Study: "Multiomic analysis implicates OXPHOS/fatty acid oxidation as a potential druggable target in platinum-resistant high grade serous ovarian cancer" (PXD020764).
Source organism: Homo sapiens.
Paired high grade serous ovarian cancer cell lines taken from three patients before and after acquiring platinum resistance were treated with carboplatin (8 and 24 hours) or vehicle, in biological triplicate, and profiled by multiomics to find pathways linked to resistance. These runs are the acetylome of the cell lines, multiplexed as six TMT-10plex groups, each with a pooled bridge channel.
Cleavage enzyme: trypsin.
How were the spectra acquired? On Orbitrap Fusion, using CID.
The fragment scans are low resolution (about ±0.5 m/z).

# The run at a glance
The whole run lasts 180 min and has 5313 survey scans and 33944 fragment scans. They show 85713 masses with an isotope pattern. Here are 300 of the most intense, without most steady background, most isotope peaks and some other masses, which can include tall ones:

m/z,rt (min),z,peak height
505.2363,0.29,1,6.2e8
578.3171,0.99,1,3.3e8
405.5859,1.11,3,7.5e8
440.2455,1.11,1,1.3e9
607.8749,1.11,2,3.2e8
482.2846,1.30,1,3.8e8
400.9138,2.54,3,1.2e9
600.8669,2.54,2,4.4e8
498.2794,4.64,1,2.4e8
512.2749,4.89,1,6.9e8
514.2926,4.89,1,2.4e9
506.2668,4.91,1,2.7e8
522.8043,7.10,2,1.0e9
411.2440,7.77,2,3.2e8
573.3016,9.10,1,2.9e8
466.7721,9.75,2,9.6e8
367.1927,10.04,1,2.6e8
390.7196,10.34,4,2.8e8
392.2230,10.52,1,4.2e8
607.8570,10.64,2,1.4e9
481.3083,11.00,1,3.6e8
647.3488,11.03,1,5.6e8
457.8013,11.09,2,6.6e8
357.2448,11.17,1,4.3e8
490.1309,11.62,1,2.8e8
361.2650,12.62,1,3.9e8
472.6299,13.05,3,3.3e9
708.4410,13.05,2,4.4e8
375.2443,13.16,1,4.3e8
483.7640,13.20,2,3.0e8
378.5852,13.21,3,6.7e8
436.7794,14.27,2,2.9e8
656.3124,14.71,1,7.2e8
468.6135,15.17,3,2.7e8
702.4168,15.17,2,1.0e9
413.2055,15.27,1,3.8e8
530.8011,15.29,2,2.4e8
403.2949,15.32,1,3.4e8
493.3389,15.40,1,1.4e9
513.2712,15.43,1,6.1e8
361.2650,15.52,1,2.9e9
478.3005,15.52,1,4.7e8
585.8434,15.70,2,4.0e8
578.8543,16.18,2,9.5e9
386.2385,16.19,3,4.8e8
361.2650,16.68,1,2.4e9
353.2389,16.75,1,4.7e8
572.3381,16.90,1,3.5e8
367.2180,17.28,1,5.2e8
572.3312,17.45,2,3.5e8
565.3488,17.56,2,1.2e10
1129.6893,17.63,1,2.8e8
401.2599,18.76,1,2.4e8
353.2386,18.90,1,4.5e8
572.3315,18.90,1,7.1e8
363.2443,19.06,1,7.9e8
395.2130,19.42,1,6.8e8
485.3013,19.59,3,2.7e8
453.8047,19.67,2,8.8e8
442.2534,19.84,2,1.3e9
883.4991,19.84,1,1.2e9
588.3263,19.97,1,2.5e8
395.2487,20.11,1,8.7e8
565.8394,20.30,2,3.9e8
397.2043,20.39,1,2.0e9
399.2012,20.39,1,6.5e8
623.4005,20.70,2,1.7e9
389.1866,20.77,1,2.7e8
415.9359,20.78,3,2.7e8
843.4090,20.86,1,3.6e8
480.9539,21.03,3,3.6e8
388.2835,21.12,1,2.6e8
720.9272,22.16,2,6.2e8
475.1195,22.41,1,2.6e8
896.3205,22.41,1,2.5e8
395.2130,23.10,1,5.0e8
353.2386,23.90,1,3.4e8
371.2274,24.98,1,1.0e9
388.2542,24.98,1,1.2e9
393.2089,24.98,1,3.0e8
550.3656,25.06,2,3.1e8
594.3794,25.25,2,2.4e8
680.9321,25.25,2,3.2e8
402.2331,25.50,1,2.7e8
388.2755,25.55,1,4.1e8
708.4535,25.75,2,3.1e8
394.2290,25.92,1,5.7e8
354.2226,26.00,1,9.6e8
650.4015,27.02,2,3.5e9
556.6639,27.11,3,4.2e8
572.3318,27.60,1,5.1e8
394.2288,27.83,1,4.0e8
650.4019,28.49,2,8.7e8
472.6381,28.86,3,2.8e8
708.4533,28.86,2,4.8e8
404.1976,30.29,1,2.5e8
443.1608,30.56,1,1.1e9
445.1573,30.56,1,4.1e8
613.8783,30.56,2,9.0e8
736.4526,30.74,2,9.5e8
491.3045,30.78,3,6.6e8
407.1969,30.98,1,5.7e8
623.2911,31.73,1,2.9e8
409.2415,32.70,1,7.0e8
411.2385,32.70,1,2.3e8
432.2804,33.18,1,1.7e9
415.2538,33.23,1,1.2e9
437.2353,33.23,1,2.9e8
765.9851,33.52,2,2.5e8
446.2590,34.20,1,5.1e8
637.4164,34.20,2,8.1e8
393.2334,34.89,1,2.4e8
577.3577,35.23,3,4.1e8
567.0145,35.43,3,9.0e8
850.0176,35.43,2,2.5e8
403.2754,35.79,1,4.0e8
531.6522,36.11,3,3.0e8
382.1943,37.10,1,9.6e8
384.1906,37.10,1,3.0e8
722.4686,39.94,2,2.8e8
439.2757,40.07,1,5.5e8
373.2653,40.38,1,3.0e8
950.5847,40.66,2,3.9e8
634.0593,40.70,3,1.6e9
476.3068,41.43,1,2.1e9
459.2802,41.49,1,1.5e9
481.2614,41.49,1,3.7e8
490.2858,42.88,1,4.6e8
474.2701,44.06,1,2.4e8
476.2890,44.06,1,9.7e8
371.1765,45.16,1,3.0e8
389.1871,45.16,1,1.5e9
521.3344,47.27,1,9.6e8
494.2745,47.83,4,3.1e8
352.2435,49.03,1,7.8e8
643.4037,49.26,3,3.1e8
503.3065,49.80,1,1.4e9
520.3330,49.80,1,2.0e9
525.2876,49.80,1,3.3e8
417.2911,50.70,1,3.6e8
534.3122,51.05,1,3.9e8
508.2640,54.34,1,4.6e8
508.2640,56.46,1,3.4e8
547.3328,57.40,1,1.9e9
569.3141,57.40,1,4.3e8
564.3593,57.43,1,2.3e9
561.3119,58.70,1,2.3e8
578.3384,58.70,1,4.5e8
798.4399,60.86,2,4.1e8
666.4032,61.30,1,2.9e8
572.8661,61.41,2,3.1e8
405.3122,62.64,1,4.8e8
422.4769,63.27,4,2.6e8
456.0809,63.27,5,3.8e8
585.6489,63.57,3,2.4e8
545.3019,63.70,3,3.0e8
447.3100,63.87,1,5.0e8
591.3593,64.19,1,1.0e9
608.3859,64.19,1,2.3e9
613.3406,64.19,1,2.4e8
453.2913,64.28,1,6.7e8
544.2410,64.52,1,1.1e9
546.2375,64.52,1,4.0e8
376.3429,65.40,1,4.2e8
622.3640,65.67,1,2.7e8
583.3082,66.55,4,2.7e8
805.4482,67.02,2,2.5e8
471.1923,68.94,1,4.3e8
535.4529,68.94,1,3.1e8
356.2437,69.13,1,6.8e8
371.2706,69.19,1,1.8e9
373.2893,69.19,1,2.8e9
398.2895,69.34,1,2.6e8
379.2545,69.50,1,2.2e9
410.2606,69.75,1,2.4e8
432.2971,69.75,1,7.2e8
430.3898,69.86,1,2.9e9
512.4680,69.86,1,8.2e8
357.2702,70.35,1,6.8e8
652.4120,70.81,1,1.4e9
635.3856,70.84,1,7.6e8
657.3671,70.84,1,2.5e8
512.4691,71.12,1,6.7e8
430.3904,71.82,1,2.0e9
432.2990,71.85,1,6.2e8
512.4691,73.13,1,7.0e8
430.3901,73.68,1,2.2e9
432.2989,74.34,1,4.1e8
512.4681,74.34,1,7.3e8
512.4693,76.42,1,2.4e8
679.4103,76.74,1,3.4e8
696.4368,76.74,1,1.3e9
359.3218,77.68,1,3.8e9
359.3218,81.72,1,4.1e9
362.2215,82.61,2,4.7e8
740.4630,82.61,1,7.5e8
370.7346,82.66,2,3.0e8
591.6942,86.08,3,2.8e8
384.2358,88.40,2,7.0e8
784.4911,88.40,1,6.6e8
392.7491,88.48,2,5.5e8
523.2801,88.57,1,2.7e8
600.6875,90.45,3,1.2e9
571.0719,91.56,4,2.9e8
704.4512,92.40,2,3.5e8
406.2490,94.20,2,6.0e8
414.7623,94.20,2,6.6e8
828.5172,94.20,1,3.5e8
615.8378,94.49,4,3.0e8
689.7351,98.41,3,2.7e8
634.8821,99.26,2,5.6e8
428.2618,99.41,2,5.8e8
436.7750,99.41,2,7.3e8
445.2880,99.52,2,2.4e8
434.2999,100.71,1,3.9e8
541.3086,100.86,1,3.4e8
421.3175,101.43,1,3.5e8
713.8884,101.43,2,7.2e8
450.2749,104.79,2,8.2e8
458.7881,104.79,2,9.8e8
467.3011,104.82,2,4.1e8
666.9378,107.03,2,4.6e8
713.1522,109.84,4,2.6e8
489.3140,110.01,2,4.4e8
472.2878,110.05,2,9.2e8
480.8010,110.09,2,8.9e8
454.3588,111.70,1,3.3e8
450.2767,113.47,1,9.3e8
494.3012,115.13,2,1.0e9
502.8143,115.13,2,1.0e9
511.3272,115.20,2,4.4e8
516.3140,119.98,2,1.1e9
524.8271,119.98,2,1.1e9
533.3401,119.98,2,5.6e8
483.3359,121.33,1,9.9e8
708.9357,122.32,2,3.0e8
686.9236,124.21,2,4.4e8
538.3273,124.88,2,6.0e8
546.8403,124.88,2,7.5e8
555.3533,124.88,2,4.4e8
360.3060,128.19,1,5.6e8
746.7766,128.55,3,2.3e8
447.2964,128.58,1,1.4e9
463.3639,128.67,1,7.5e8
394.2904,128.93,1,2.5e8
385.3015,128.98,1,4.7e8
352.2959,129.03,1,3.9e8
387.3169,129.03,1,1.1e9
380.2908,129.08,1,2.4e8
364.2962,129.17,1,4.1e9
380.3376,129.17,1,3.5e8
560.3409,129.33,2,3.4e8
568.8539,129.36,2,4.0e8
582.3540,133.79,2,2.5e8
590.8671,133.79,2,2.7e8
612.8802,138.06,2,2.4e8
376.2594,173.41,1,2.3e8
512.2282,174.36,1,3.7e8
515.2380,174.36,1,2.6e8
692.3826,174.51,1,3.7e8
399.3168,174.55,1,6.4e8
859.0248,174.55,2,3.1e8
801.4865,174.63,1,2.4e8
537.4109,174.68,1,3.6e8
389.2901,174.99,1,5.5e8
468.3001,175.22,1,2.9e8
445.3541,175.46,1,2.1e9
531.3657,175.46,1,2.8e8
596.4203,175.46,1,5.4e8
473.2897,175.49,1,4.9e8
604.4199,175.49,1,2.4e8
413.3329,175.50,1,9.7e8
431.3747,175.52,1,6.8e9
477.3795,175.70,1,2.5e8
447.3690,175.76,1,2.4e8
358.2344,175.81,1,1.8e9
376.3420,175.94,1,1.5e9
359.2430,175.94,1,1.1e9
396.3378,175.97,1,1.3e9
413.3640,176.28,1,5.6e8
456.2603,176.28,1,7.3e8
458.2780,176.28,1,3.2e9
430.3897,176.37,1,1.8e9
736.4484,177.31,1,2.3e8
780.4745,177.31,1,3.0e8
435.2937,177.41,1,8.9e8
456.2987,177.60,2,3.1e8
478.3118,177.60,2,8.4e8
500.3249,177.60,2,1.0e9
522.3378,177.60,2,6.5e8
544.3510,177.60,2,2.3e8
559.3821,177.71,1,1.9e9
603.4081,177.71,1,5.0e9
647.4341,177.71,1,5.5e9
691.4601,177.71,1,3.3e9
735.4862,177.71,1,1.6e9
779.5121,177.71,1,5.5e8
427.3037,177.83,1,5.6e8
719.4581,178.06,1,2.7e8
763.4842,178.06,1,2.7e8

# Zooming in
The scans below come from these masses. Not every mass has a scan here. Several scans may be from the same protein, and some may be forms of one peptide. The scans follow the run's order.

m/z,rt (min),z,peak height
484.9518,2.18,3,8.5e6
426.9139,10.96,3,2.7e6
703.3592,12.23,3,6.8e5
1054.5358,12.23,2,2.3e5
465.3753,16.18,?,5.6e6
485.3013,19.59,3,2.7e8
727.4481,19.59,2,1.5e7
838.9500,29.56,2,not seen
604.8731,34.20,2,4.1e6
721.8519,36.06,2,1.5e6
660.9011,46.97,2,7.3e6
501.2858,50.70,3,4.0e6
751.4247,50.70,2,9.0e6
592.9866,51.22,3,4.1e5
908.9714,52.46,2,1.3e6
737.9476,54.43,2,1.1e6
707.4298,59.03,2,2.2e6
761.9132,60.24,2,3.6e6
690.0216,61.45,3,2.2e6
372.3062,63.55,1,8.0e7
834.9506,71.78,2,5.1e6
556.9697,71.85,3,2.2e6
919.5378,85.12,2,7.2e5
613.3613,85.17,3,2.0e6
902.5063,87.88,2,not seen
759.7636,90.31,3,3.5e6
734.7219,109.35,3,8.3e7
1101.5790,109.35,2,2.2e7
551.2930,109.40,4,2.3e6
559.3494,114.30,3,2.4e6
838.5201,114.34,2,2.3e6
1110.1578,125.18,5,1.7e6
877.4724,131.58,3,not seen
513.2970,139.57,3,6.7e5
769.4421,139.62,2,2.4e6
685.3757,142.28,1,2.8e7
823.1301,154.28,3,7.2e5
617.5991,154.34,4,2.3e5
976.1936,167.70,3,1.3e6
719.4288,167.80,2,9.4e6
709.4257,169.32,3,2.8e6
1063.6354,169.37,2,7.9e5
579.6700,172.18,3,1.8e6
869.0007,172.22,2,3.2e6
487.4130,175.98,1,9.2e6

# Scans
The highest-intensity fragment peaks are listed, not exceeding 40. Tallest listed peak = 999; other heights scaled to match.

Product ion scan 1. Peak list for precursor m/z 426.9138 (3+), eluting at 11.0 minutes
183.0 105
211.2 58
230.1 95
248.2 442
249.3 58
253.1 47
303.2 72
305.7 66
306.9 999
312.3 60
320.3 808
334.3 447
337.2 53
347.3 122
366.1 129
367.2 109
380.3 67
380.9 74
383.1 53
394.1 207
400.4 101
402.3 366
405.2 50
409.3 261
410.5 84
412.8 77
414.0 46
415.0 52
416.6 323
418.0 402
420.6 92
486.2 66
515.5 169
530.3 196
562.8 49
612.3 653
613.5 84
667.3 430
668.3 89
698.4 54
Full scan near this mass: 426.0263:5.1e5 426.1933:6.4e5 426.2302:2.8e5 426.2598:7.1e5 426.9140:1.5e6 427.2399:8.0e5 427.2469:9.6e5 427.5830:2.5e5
Peak assignments: y2 = 303.2, y3 = 402.3, y5 = 612.3, y5^2 = 306.9, b2 = 530.3, b3 = 667.3, b3^2 = 334.3, y5 isotope = 613.5, b3 isotope = 668.3
Possible identities:
* [+229.1629]-HYHPIVQR - 0.98

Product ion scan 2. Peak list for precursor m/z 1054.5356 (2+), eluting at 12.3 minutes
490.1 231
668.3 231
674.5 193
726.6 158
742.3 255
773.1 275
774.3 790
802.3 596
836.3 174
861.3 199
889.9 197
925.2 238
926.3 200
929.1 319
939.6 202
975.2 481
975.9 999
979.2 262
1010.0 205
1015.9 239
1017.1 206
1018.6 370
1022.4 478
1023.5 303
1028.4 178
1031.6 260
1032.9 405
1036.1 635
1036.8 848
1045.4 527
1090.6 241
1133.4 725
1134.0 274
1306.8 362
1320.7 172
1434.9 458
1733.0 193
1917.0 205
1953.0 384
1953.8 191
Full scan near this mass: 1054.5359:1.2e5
Peak assignments: y6 = 774.3, y8 = 975.9, y9 = 1090.6, y11 = 1306.8, y13 = 1434.9, b5 = 674.5, b7 = 802.3, b9 = 1018.6, b10 = 1133.4, b17 = 1733.0, y14-H2O^2 = 773.1, precursor-H2O^2 = 1045.4
Possible identities:
* [+229.1629]-ASGTQGASEDNSGGGGK[+42.0106]K[+229.1629] - 0.90

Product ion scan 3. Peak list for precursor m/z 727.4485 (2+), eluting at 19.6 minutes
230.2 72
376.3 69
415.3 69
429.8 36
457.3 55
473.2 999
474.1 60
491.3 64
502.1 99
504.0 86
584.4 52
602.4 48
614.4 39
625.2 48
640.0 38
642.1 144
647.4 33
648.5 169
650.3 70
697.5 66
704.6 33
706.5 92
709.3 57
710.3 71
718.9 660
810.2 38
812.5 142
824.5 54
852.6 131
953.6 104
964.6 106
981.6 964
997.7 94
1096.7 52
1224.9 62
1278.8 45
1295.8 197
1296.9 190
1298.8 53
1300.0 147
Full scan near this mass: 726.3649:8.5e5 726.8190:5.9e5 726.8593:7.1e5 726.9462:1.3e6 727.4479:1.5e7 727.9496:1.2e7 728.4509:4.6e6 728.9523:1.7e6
Peak assignments: y1 = 376.3, y2 = 473.2, y3 = 602.4, y5 = 812.5, y7 = 997.7, b2 = 457.3, b4 = 642.1, b6 = 852.6, b7 = 981.6, y3-H2O = 584.4, y4-H2O = 697.5, b7-NH3 = 964.6, a4 = 614.4, a6 = 824.5, a7 = 953.6, precursor-H2O^2 = 718.9, y2 isotope = 474.1
Possible identities:
* [+229.1629]-ARGQPLEPK[+229.1629] - 0.99

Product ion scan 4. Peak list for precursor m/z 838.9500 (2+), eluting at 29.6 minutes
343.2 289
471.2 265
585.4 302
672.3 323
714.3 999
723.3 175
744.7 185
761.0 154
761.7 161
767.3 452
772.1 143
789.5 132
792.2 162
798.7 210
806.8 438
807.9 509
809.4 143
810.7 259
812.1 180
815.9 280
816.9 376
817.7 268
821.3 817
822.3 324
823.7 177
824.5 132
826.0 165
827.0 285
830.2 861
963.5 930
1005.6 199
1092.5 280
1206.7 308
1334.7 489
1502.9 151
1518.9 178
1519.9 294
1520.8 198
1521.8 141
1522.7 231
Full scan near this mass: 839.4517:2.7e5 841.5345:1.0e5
Peak assignments: y6 = 714.3, y8 = 1005.6, y9 = 1092.5, y10 = 1206.7, y11 = 1334.7, b1 = 343.2, b2 = 471.2, b3 = 585.4, b4 = 672.3, b6 = 963.5, b10^2 = 723.3, b11 = 1502.9, precursor-H2O^2 = 830.2
Possible identities:
* [+229.1629]-LQNSYQPTNK[+42.0106]GR - 0.99

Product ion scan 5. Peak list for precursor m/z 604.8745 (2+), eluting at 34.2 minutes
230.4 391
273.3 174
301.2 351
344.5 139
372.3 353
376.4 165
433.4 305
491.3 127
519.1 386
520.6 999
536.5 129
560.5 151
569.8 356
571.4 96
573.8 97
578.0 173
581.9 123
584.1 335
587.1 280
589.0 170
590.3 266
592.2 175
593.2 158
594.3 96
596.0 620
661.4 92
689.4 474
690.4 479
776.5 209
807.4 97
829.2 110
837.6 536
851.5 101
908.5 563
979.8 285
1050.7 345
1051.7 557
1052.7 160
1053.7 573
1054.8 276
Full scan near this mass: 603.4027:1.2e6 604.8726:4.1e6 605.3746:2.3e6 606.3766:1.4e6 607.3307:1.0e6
Peak assignments: y1 = 376.4, y2 = 433.4, y3 = 520.6, y4 = 690.4, y5 = 837.6, y6 = 908.5, b1 = 301.2, b2 = 372.3, b3 = 519.1, b4 = 689.4, b5 = 776.5, a1 = 273.3, a3 = 491.3, a4 = 661.4, precursor-H2O^2 = 596.0
Possible identities:
* [+229.1629]-AAFK[+42.0106]SGK[+229.1629] - 0.99

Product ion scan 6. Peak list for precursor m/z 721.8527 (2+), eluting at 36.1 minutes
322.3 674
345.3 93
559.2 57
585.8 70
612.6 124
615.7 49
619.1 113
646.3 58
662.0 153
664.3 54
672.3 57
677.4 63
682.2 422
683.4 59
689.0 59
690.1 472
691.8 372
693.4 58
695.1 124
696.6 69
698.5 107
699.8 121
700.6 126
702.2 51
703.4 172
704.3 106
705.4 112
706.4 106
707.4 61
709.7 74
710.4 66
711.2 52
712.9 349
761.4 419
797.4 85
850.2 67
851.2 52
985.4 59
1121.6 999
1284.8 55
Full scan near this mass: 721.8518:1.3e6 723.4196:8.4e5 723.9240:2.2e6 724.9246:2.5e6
Peak assignments: y2 = 322.3, y6 = 682.2, y7 = 797.4, y9 = 985.4, b1 = 345.3, b3 = 559.2, b4 = 646.3, b5 = 761.4, b9 = 1121.6, y6-H2O = 664.3, precursor-H2O^2 = 712.9, y6 isotope = 683.4
Possible identities:
* [+229.1629]-DITSDTSGDFR - 0.99

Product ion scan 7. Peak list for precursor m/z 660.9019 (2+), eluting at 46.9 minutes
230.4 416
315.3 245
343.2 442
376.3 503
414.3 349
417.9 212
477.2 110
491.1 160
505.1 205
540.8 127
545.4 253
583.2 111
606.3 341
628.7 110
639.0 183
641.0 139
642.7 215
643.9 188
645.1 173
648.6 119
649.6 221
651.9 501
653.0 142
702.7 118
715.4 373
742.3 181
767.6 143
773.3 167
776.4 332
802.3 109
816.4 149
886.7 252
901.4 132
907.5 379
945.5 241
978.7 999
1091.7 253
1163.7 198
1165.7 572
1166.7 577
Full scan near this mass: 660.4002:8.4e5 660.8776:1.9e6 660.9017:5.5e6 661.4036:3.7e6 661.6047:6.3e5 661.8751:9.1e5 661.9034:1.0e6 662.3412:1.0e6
Peak assignments: y1 = 376.3, y2 = 477.2, y3 = 606.3, y4 = 776.4, y5 = 907.5, y6 = 978.7, b1 = 343.2, b2 = 414.3, b3 = 545.4, b4 = 715.4, b6 = 945.5, a1 = 315.3, precursor-H2O^2 = 651.9
Possible identities:
* [+229.1629]-IAMK[+42.0106]ETK[+229.1629] - 0.98

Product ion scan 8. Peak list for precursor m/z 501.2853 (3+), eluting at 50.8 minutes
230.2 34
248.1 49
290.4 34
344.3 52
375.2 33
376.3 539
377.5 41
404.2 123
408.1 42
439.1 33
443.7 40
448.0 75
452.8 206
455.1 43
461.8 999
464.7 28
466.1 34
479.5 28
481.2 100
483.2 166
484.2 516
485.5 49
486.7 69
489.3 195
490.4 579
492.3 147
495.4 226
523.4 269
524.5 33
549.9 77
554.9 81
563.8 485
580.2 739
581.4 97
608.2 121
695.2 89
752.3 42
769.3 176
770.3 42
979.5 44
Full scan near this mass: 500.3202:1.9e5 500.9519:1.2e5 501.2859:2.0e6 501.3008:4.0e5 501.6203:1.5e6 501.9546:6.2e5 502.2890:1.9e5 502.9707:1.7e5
Peak assignments: y1 = 376.3, y2 = 523.4, y3 = 580.2, y6^2 = 448.0, y8^2 = 549.9, b4 = 608.2, b5 = 695.2, b6 = 752.3, b7^2 = 461.8, b8 = 979.5, b8^2 = 490.4, b9^2 = 563.8, b7-H2O^2 = 452.8, b8-H2O^2 = 481.2, b9-H2O^2 = 554.9, b2 or y5^2 = 404.2, precursor-H2O^3 = 495.4, y2 isotope = 524.5, y3 isotope = 581.4
Possible identities:
* [+229.1629]-SSGFSGK[+42.0106]GFK[+229.1629] - 0.99

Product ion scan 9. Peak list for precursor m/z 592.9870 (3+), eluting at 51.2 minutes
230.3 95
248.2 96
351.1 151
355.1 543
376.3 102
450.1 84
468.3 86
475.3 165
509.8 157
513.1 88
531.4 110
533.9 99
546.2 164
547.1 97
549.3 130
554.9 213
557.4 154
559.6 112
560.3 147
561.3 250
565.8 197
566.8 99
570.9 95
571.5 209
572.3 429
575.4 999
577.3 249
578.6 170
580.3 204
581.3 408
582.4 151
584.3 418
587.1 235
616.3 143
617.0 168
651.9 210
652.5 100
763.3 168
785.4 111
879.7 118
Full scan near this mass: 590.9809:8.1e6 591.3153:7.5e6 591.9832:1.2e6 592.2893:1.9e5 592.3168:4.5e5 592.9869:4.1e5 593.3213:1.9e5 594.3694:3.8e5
Peak assignments: y4 = 475.3, y5 = 546.2, b5 = 785.4, b6^2 = 450.1, b7^2 = 531.4, b8^2 = 616.3, b9^2 = 651.9, precursor-H2O^3 = 587.1
Possible identities:
* [+229.1629]-QDAQILYK[+42.0106]AGENR - 0.90

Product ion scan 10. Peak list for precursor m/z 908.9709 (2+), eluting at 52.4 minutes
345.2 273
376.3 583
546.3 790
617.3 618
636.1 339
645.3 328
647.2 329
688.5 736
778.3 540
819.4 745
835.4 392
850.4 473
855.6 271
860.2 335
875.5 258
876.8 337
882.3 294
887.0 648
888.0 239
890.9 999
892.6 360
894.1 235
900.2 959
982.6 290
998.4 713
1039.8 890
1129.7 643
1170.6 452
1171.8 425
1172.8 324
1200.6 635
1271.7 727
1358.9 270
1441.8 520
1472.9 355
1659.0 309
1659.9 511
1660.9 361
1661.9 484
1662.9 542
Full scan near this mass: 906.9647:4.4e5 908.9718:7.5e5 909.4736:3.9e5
Peak assignments: y1 = 376.3, y3 = 617.3, y4 = 688.5, y5 = 819.4, y6 = 982.6, y7 = 1039.8, y8 = 1170.6, y9 = 1271.7, y10 = 1358.9, y11 = 1472.9, b1 = 345.2, b4 = 647.2, b5 = 778.3, b6 = 835.4, b7 = 998.4, b9 = 1200.6, b11 = 1441.8, b3 or y2 = 546.3, precursor-H2O^2 = 900.2
Possible identities:
* [+229.1629]-DNSTMGYMAAK[+42.0106]K[+229.1629] - 0.99

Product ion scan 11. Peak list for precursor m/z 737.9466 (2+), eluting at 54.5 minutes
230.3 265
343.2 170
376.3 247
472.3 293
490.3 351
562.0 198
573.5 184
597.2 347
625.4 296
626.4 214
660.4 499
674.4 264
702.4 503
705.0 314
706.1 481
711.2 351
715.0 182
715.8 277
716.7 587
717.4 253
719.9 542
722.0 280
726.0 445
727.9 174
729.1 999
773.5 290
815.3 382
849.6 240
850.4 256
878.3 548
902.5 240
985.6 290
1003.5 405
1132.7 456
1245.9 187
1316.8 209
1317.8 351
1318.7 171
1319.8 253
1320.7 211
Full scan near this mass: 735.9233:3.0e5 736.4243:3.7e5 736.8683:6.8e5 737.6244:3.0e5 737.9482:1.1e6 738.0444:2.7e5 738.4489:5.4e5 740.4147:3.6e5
Peak assignments: y1 = 376.3, y2 = 490.3, y3 = 660.4, y4 = 773.5, y5 = 902.5, y6 = 1003.5, y7 = 1132.7, b1 = 343.2, b2 = 472.3, b3 = 573.5, b4 = 702.4, b6 = 985.6, precursor-H2O^2 = 729.1
Possible identities:
* [+229.1629]-IETEIK[+42.0106]NK[+229.1629] - 0.99

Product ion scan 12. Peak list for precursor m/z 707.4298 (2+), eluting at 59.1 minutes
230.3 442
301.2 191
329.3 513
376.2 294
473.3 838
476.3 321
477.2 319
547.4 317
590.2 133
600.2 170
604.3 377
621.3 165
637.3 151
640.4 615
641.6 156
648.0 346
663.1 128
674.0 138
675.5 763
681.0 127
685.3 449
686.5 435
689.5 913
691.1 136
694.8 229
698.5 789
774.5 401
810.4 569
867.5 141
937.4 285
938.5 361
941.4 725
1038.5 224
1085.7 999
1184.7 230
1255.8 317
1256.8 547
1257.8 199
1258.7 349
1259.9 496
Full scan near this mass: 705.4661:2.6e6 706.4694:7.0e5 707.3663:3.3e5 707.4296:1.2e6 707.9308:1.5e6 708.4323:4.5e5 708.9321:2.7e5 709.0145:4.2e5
Peak assignments: y1 = 376.2, y3 = 640.4, y4 = 810.4, y5 = 938.5, y6 = 1085.7, b1 = 329.3, b2 = 476.3, b3 = 604.3, b4 = 774.5, b5 = 937.4, b6 = 1038.5, a1 = 301.2, precursor-H2O^2 = 698.5, y3 isotope = 641.6
Possible identities:
* [+229.1629]-VFQK[+42.0106]YTK[+229.1629] - 0.99

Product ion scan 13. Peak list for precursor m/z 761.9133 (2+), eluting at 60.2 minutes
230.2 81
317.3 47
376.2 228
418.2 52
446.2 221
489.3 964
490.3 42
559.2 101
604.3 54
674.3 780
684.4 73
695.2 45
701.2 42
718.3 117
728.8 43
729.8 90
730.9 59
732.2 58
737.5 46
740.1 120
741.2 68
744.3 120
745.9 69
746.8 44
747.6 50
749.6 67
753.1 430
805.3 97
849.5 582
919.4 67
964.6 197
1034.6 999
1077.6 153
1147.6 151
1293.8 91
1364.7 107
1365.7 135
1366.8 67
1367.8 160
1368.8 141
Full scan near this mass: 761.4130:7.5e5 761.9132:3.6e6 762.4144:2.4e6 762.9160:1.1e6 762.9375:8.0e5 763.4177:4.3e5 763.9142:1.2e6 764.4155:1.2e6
Peak assignments: y1 = 376.2, y2 = 489.3, y3 = 604.3, y4 = 718.3, y5 = 849.5, y6 = 964.6, y7 = 1077.6, b1 = 317.3, b2 = 446.2, b3 = 559.2, b4 = 674.3, b5 = 805.3, b6 = 919.4, b7 = 1034.6, b8 = 1147.6, a2 = 418.2, precursor-H2O^2 = 753.1, y2 isotope = 490.3
Possible identities:
* [+229.1629]-SEIDMNDIK[+229.1629] - 0.99

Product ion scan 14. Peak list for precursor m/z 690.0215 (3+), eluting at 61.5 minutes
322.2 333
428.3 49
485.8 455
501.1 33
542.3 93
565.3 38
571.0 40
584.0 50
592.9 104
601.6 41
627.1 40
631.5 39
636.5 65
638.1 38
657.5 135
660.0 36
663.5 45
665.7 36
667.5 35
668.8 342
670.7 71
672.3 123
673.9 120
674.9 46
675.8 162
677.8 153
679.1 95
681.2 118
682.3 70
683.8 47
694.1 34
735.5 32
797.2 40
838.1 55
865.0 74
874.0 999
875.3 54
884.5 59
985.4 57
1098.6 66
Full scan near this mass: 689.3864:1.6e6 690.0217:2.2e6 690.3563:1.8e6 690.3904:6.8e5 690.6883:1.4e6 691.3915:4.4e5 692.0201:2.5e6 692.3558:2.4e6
Peak assignments: y2 = 322.2, y8 = 884.5, y9 = 985.4, y10 = 1098.6, b5^2 = 428.3, b7^2 = 542.3, b8^2 = 592.9, b9^2 = 636.5, b10^2 = 694.1, b14^2 = 874.0, b4-H2O = 667.5, b8-H2O^2 = 584.0, b11-H2O^2 = 735.5, b14-H2O^2 = 865.0, a4 = 657.5, b6^2 or y13^3 = 485.8
Possible identities:
* [+229.1629]-RDLAK[+42.0106]DITSDTSGDFR - 0.99

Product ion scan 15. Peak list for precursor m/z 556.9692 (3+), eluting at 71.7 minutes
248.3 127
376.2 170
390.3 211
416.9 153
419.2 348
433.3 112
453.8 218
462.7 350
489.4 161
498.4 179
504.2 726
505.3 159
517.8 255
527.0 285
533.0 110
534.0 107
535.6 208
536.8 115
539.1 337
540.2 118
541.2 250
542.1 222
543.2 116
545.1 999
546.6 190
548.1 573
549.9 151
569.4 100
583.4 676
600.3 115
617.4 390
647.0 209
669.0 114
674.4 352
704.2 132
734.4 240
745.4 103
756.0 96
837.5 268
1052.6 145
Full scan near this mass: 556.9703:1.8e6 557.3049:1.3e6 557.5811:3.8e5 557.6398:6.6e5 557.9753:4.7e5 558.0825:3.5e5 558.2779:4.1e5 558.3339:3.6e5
Peak assignments: y4 = 390.3, y5 = 504.2, y6 = 617.4, y7 = 745.4, y8^2 = 416.9, y9^2 = 498.4, b4 = 674.4, b5 = 837.5, b5^2 = 419.2, b6^2 = 462.7, b7 = 1052.6, b7^2 = 527.0, b8^2 = 583.4, b10^2 = 669.0, y6-NH3 = 600.3, y9-H2O^2 = 489.4, b6-H2O^2 = 453.8, b7-H2O^2 = 517.8, y5 isotope = 505.3
Possible identities:
* [+229.1629]-LTVMYSQINGASR - 0.99

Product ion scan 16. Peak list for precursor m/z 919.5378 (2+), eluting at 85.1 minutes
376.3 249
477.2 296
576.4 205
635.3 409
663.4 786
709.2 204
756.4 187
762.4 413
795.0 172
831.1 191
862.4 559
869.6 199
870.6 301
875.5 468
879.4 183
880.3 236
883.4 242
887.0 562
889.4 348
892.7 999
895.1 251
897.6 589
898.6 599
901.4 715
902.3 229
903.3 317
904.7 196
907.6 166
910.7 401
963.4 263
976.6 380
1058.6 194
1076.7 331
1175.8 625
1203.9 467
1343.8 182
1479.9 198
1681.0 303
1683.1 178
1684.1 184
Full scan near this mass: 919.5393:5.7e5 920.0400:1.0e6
Peak assignments: y1 = 376.3, y2 = 477.2, y3 = 576.4, y4 = 663.4, y5 = 762.4, y6 = 875.5, y7 = 976.6, y9 = 1203.9, y11 = 1479.9, b3 = 635.3, b5 = 862.4, b6 = 963.4, b7 = 1076.7, b7-H2O = 1058.6, b10-H2O = 1343.8, precursor-H2O^2 = 910.7
Possible identities:
* [+229.1629]-EFEGK[+42.0106]TLVSVTK[+229.1629] - 0.99

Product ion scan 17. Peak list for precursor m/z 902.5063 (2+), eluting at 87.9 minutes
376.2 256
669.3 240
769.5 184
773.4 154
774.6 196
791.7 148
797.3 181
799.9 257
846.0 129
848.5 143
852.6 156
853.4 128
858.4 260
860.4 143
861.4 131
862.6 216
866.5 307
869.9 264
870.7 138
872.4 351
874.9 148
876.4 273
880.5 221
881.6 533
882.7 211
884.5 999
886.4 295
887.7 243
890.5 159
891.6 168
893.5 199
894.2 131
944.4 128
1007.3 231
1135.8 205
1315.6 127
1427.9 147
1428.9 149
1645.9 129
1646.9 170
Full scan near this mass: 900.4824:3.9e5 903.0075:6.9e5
Peak assignments: y1 = 376.2, y4 = 773.4, y5 = 860.4, y9 = 1427.9, b3 = 669.3, b4 = 797.3, b5 = 944.4, b8 = 1315.6, precursor-H2O^2 = 893.5
Possible identities:
* [+229.1629]-FYEQFSK[+42.0106]NIK[+229.1629] - 0.99

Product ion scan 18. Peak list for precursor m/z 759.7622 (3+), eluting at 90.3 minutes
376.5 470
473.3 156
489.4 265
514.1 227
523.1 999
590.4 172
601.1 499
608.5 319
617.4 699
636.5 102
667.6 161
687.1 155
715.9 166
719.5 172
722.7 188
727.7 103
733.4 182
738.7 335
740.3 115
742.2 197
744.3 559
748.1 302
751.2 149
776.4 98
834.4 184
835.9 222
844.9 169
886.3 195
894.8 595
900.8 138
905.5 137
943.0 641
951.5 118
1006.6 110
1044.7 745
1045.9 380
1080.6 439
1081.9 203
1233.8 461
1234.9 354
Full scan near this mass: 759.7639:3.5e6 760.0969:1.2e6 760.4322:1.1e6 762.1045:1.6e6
Peak assignments: y1 = 376.5, y2 = 489.4, y3 = 590.4, y4 = 719.5, y5 = 834.4, y7 = 1044.7, y9^2 = 636.5, y10^2 = 687.1, b5 = 776.4, b6 = 905.5, b7 = 1006.6, b9 = 1233.8, b9^2 = 617.4, b11^2 = 722.7, b13^2 = 844.9, b15^2 = 951.5, b9 isotope = 1234.9
Possible identities:
* [+229.1629]-AAYLQETGK[+42.0106]PLDETLK[+229.1629] - 0.99

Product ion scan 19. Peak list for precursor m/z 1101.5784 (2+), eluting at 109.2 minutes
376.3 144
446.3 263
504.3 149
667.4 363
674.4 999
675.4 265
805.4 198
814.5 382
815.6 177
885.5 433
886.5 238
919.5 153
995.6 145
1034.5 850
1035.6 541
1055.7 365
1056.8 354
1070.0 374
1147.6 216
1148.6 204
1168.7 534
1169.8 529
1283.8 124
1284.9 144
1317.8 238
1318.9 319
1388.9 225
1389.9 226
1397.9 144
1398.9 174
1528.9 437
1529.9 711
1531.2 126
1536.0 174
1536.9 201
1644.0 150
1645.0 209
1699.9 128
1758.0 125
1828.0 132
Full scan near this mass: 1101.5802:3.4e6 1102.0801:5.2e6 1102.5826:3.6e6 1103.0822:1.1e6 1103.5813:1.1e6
Compared with scan 13, this peptide measures about 679.33 Da heavier. Shared peaks include that scan's b2, b4, b5, b6, b7, b8 and y1. Shifted by that mass: scan 13's y2 to 1168.7 (y7 here), y3 to 1283.8 (y8 here), y4 to 1397.9 (y9 here), y5 to 1528.9 (y10 here), y6 to 1644.0 (y11 here).
Peak assignments: y1 = 376.3, y2 = 504.3, y3 = 667.4, y4 = 814.5, y5 = 885.5, y6 = 1055.7, y7 = 1168.7, y8 = 1283.8, y9 = 1397.9, y10 = 1528.9, y11 = 1644.0, b2 = 446.3, b4 = 674.4, b5 = 805.4, b6 = 919.5, b7 = 1034.5, b8 = 1147.6, b9 = 1317.8, b10 = 1388.9, b11 = 1536.0, b4 isotope = 675.4, y4 isotope = 815.6, y5 isotope = 886.5, b7 isotope = 1035.6, b10 isotope = 1389.9, b11 isotope = 1536.9
Possible identities:
* [+229.1629]-SEIDMNDIK[+42.0106]AFYQK[+229.1629] - 0.99

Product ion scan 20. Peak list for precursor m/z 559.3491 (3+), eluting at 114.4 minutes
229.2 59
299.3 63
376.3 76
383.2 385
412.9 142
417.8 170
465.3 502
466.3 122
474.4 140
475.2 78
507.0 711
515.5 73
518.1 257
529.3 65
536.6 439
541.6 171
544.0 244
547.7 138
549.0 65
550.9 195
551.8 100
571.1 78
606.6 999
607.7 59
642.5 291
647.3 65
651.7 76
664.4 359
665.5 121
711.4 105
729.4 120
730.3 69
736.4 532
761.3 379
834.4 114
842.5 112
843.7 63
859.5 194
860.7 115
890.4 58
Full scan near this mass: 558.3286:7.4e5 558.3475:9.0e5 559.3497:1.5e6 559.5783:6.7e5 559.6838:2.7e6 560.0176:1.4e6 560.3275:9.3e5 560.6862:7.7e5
Peak assignments: y4 = 465.3, y6 = 664.4, y7 = 834.4, y7^2 = 417.8, y8^2 = 474.4, y9^2 = 518.1, y10^3 = 383.2, b3 = 529.3, b4 = 642.5, b5 = 729.4, b6 = 842.5, b7^2 = 507.0, b8^2 = 571.1, b9^2 = 606.6, b12^2 = 761.3, y6-NH3 = 647.3, b6-H2O^2 = 412.9, b11^2 or b5-H2O = 711.4, y4 isotope = 466.3, y6 isotope = 665.5, b5 isotope = 730.3
Possible identities:
* [+229.1629]-SVLISLK[+42.0106]QAPLVH - 0.99

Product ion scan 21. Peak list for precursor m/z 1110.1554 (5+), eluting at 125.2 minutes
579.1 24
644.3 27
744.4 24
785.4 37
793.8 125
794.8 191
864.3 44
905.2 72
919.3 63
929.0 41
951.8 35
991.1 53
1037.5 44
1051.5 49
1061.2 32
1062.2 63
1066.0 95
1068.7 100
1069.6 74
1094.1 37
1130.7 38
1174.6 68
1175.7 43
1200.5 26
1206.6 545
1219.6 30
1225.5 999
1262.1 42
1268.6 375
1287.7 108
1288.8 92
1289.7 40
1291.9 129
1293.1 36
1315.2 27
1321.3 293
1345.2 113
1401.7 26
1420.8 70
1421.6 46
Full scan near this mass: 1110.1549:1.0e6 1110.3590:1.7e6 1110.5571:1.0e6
Peak assignments: nothing assigned
Possible identities: unknown

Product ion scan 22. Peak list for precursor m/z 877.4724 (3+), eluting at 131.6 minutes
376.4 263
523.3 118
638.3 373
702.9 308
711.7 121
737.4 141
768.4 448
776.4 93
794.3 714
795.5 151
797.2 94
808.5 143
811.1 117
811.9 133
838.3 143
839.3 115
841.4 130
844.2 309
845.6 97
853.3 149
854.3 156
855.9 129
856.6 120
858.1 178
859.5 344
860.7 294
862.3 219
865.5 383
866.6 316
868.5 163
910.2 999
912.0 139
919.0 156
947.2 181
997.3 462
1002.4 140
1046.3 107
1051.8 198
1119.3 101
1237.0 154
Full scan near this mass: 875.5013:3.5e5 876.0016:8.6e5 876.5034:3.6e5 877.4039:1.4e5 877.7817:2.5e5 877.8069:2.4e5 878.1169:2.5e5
Peak assignments: y1 = 376.4, y3 = 638.3, y5 = 808.5, y6 = 865.5, y7 = 1002.4, y16^2 = 1051.8, b13^2 = 912.0, b15^2 = 997.3
Possible identities:
* [+229.1629]-WLPLYGC[+57.0215]YFAQHGGIYVK[+229.1629] - 0.90

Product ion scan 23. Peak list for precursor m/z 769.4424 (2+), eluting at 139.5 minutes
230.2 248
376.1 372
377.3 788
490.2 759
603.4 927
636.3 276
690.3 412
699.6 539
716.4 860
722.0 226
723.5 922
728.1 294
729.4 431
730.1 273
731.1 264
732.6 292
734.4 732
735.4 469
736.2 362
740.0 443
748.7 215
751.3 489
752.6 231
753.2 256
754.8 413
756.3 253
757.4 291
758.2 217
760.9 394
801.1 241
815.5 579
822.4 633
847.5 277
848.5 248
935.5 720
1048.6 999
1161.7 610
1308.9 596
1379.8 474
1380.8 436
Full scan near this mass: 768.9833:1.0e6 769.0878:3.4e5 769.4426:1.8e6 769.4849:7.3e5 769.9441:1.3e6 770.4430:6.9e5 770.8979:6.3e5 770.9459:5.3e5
Peak assignments: y5 = 636.3, y6 = 723.5, y7 = 822.4, y8 = 935.5, y9 = 1048.6, y10 = 1161.7, b1 = 377.3, b2 = 490.2, b3 = 603.4, b4 = 716.4, b5 = 815.5
Possible identities:
* [+229.1629]-FILLVSGFC[+57.0215]PR - 0.99

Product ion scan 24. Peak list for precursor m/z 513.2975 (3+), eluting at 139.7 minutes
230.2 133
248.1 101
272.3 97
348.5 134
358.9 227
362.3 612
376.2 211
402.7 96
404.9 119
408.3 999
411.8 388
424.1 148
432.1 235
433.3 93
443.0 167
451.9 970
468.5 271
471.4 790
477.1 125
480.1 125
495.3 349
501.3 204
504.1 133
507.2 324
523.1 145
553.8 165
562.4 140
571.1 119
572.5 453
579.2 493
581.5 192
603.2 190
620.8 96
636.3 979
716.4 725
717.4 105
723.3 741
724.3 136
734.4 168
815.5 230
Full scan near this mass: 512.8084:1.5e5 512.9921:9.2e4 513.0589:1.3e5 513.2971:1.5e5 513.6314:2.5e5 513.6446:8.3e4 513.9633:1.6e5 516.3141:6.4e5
Same neutral mass as scan 23, in a different charge state and at about the same time. Recurring here: that scan's b3, b4, b5, y5 and y6.
Peak assignments: y2 = 272.3, y3 = 432.1, y4 = 579.2, y5 = 636.3, y6 = 723.3, y6^2 = 362.3, y7^2 = 411.8, y8^2 = 468.5, y10^2 = 581.5, b3 = 603.2, b4 = 716.4, b5 = 815.5, b5^2 = 408.3, b6^2 = 451.9, b8^2 = 553.8, b7-H2O^2 = 471.4, precursor-H2O^3 = 507.2, y3 isotope = 433.3, b4 isotope = 717.4, y6 isotope = 724.3
Possible identities:
* [+229.1629]-FILLVSGFC[+57.0215]PR - 0.99

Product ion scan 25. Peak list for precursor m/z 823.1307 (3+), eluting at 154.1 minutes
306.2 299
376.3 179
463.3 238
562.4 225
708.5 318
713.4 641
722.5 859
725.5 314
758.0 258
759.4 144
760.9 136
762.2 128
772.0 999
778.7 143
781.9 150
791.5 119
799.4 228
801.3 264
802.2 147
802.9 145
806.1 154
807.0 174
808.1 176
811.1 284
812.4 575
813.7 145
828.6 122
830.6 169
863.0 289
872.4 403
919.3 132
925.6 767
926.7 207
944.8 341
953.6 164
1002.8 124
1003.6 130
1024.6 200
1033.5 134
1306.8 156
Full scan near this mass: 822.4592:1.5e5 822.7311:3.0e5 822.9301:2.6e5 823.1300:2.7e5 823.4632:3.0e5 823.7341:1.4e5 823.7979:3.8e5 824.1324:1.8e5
Peak assignments: y1 = 376.3, y2 = 463.3, y3 = 562.4, y4 = 725.5, y5 = 812.4, y6 = 925.6, y7 = 1024.6, b5 = 791.5, b7 = 1033.5, b9 = 1306.8, b10^2 = 722.5, b11^2 = 772.0, b12^2 = 828.6, b13^2 = 872.4, b14^2 = 953.6, y4-NH3 = 708.5, b13-H2O^2 = 863.0, b14-H2O^2 = 944.8, b10-H2O^2 or y16^3 = 713.4, y6 isotope = 926.7
Possible identities:
* [+229.1629]-VSVYLQNWSHVLSYVSK[+229.1629] - 0.99

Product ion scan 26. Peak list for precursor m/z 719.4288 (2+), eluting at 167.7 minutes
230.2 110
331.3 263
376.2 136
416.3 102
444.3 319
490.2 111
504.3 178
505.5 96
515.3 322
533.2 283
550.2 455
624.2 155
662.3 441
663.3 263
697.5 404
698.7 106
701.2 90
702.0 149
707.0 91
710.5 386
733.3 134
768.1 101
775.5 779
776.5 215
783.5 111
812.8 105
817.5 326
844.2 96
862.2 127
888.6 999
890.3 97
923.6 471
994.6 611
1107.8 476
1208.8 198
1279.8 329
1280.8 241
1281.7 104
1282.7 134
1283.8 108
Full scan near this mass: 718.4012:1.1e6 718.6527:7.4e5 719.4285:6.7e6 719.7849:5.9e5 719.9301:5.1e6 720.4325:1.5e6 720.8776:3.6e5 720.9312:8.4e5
Peak assignments: y4 = 550.2, y7 = 923.6, y8 = 994.6, y9 = 1107.8, b1 = 331.3, b2 = 444.3, b3 = 515.3, b4 = 662.3, b5 = 775.5, b6 = 888.6, y4-NH3 = 533.2, a2 = 416.3, precursor-H2O^2 = 710.5
Possible identities:
* [+229.1629]-TIAFLLPMFR - 0.99

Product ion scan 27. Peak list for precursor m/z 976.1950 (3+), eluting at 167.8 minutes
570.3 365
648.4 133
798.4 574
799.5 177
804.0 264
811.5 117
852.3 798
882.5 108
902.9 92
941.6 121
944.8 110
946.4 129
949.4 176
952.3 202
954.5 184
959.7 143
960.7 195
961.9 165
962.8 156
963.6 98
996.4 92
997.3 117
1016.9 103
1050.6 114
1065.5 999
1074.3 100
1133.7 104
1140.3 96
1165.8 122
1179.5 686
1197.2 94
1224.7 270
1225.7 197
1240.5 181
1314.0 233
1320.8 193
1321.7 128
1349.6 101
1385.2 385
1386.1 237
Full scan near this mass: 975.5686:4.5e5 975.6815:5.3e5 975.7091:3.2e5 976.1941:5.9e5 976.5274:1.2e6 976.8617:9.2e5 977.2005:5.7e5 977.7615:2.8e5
Peak assignments: y5 = 570.3, y7 = 798.4, y19^2 = 1140.3, y21^2 = 1240.5, y22^2 = 1314.0, b4 = 648.4, b5 = 811.5, b6 = 882.5, b9 = 1224.7, b12^2 = 804.0, b16^2 = 1065.5, b18^2 = 1179.5, y14^2 or b13^2 = 852.3, y11 or b10-NH3 = 1320.8, y7 isotope = 799.5, b9 isotope = 1225.7
Possible identities:
* [+229.1629]-AFSLYANIDILRPYFDVEPAQVR - 0.99

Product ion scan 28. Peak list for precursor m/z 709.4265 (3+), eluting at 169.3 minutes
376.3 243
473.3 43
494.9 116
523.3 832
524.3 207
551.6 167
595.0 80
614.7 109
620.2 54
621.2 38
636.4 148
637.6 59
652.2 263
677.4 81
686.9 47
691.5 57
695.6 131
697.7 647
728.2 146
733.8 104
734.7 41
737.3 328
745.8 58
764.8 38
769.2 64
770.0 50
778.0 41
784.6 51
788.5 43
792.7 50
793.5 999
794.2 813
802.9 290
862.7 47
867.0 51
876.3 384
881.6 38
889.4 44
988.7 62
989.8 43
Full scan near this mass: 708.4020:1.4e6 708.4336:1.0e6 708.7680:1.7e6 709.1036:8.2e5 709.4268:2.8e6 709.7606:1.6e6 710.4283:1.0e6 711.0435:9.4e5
Peak assignments: y1 = 376.3, y2 = 523.3, y3 = 636.4, y6 = 881.6, b7 = 988.7, b7^2 = 494.9, b8^2 = 551.6, b9^2 = 595.0, b11^2 = 652.2, b12^2 = 695.6, b13^2 = 745.8, b14^2 = 802.9, b15^2 = 876.3, b14-H2O^2 = 793.5, b15-H2O^2 = 867.0, y4 or b13-H2O^2 = 737.3, y2 isotope = 524.3, b7 isotope = 989.8
Possible identities:
* [+229.1629]-TLFANIVLSGGSTLFK[+229.1629] - 0.90

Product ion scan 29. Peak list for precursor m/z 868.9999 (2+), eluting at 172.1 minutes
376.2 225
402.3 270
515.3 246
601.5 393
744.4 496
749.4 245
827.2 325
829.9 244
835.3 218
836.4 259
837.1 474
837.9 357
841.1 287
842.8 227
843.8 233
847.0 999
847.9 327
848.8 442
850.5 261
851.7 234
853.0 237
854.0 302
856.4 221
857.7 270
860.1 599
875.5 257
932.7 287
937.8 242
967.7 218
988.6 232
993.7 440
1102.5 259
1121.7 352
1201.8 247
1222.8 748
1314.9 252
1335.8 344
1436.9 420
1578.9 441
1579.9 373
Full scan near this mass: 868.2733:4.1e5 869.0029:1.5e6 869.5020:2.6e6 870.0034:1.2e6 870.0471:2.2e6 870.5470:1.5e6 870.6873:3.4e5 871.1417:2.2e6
Peak assignments: y6 = 749.4, y8 = 993.7, y9 = 1121.7, y10 = 1222.8, y11 = 1335.8, y12 = 1436.9, b2 = 402.3, b3 = 515.3, b5 = 744.4, b6 = 875.5, b7 = 988.6, b8 = 1102.5, b9 = 1201.8, b10 = 1314.9, b6-H2O = 857.7, precursor-H2O^2 = 860.1
Possible identities:
* [+229.1629]-ATLTQMLNVIFTR - 0.99

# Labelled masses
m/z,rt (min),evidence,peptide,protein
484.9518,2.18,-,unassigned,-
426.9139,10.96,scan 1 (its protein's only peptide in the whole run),[+229.1629]-HYHPIVQR,NOC3L (rests on one peptide)
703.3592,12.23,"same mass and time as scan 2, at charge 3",[+229.1629]-ASGTQGASEDNSGGGGK[+42.0106]K[+229.1629],RAI1
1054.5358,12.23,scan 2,[+229.1629]-ASGTQGASEDNSGGGGK[+42.0106]K[+229.1629],RAI1
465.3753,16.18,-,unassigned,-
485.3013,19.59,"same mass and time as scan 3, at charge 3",[+229.1629]-ARGQPLEPK[+229.1629],-
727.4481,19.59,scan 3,[+229.1629]-ARGQPLEPK[+229.1629],-
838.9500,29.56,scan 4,[+229.1629]-LQNSYQPTNK[+42.0106]GR,DDX46
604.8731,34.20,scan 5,[+229.1629]-AAFK[+42.0106]SGK[+229.1629],RAI1
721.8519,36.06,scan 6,[+229.1629]-DITSDTSGDFR,ANXA1
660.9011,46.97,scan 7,[+229.1629]-IAMK[+42.0106]ETK[+229.1629],ARFGEF2
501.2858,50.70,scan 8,[+229.1629]-SSGFSGK[+42.0106]GFK[+229.1629],DDX46
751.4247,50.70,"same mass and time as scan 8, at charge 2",[+229.1629]-SSGFSGK[+42.0106]GFK[+229.1629],DDX46
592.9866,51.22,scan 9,[+229.1629]-QDAQILYK[+42.0106]AGENR,ANXA3
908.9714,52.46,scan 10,[+229.1629]-DNSTMGYMAAK[+42.0106]K[+229.1629],HSP90AA1
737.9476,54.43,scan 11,[+229.1629]-IETEIK[+42.0106]NK[+229.1629],CACYBP
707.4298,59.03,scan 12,[+229.1629]-VFQK[+42.0106]YTK[+229.1629],ANXA1
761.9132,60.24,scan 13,[+229.1629]-SEIDMNDIK[+229.1629],ANXA1
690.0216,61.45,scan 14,[+229.1629]-RDLAK[+42.0106]DITSDTSGDFR,ANXA1
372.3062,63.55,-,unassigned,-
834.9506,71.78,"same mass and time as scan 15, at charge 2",[+229.1629]-LTVMYSQINGASR,TRIM25
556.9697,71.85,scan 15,[+229.1629]-LTVMYSQINGASR,TRIM25
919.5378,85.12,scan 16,[+229.1629]-EFEGK[+42.0106]TLVSVTK[+229.1629],HSP90AA1 (or a close relative)
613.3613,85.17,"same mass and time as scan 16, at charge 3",[+229.1629]-EFEGK[+42.0106]TLVSVTK[+229.1629],HSP90AA1 (or a close relative)
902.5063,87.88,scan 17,[+229.1629]-FYEQFSK[+42.0106]NIK[+229.1629],HSP90AA1
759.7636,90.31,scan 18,[+229.1629]-AAYLQETGK[+42.0106]PLDETLK[+229.1629],ANXA1
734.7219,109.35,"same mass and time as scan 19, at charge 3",[+229.1629]-SEIDMNDIK[+42.0106]AFYQK[+229.1629],ANXA1
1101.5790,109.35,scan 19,[+229.1629]-SEIDMNDIK[+42.0106]AFYQK[+229.1629],ANXA1
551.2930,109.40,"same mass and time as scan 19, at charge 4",[+229.1629]-SEIDMNDIK[+42.0106]AFYQK[+229.1629],ANXA1
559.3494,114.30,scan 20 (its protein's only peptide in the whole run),[+229.1629]-SVLISLK[+42.0106]QAPLVH,CLTA (rests on one peptide)
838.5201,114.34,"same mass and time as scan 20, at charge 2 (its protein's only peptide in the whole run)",[+229.1629]-SVLISLK[+42.0106]QAPLVH,CLTA (rests on one peptide)
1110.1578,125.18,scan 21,unassigned,-
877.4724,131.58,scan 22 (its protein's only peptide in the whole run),[+229.1629]-WLPLYGC[+57.0215]YFAQHGGIYVK[+229.1629],AGPAT5 (rests on one peptide)
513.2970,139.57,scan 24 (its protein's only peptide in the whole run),[+229.1629]-FILLVSGFC[+57.0215]PR,OVCA2 (rests on one peptide)
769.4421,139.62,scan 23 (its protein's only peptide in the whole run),[+229.1629]-FILLVSGFC[+57.0215]PR,OVCA2 (rests on one peptide)
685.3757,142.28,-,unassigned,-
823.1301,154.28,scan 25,[+229.1629]-VSVYLQNWSHVLSYVSK[+229.1629],GPS1
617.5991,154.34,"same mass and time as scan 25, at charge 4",[+229.1629]-VSVYLQNWSHVLSYVSK[+229.1629],GPS1
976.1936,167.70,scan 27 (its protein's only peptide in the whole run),[+229.1629]-AFSLYANIDILRPYFDVEPAQVR,YIPF3 (rests on one peptide)
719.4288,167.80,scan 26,[+229.1629]-TIAFLLPMFR,DDX46
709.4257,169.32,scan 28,[+229.1629]-TLFANIVLSGGSTLFK[+229.1629],ACTR1B
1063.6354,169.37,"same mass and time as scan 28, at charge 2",[+229.1629]-TLFANIVLSGGSTLFK[+229.1629],ACTR1B
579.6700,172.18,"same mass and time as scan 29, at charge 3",[+229.1629]-ATLTQMLNVIFTR,ARFGEF2
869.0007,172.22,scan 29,[+229.1629]-ATLTQMLNVIFTR,ARFGEF2
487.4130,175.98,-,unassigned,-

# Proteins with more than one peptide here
- Scans 2 and 5: 2 peptides of Retinoic acid-induced protein 1 (RAI1, Q7Z5J4). These scans cover residues 1090-1096 and 1481-1498 of its 1906 residues.
- Scans 4, 8 and 26: 3 peptides of Probable ATP-dependent RNA helicase DDX46 (DDX46, Q7L014). These scans cover residues 423-432, 770-779 and 1016-1027 of its 1031 residues.
- Scans 6, 12, 13, 14, 18 and 19: 6 peptides of Annexin A1 (ANXA1, P04083). These scans cover residues 82-97, 162-177, 236-242 and 304-317 of its 346 residues.
- Scans 7 and 29: 2 peptides of Brefeldin A-inhibited guanine nucleotide-exchange protein 2 (ARFGEF2, Q9Y6D5). These scans cover residues 184-196 and 827-833 of its 1785 residues.
- Scans 10, 16 and 17: 3 peptides of Heat shock protein HSP 90-alpha (HSP90AA1, P07900). These scans cover residues 437-446, 535-546 and 621-632 of its 732 residues. 1 of the peptides could also come from a close relative.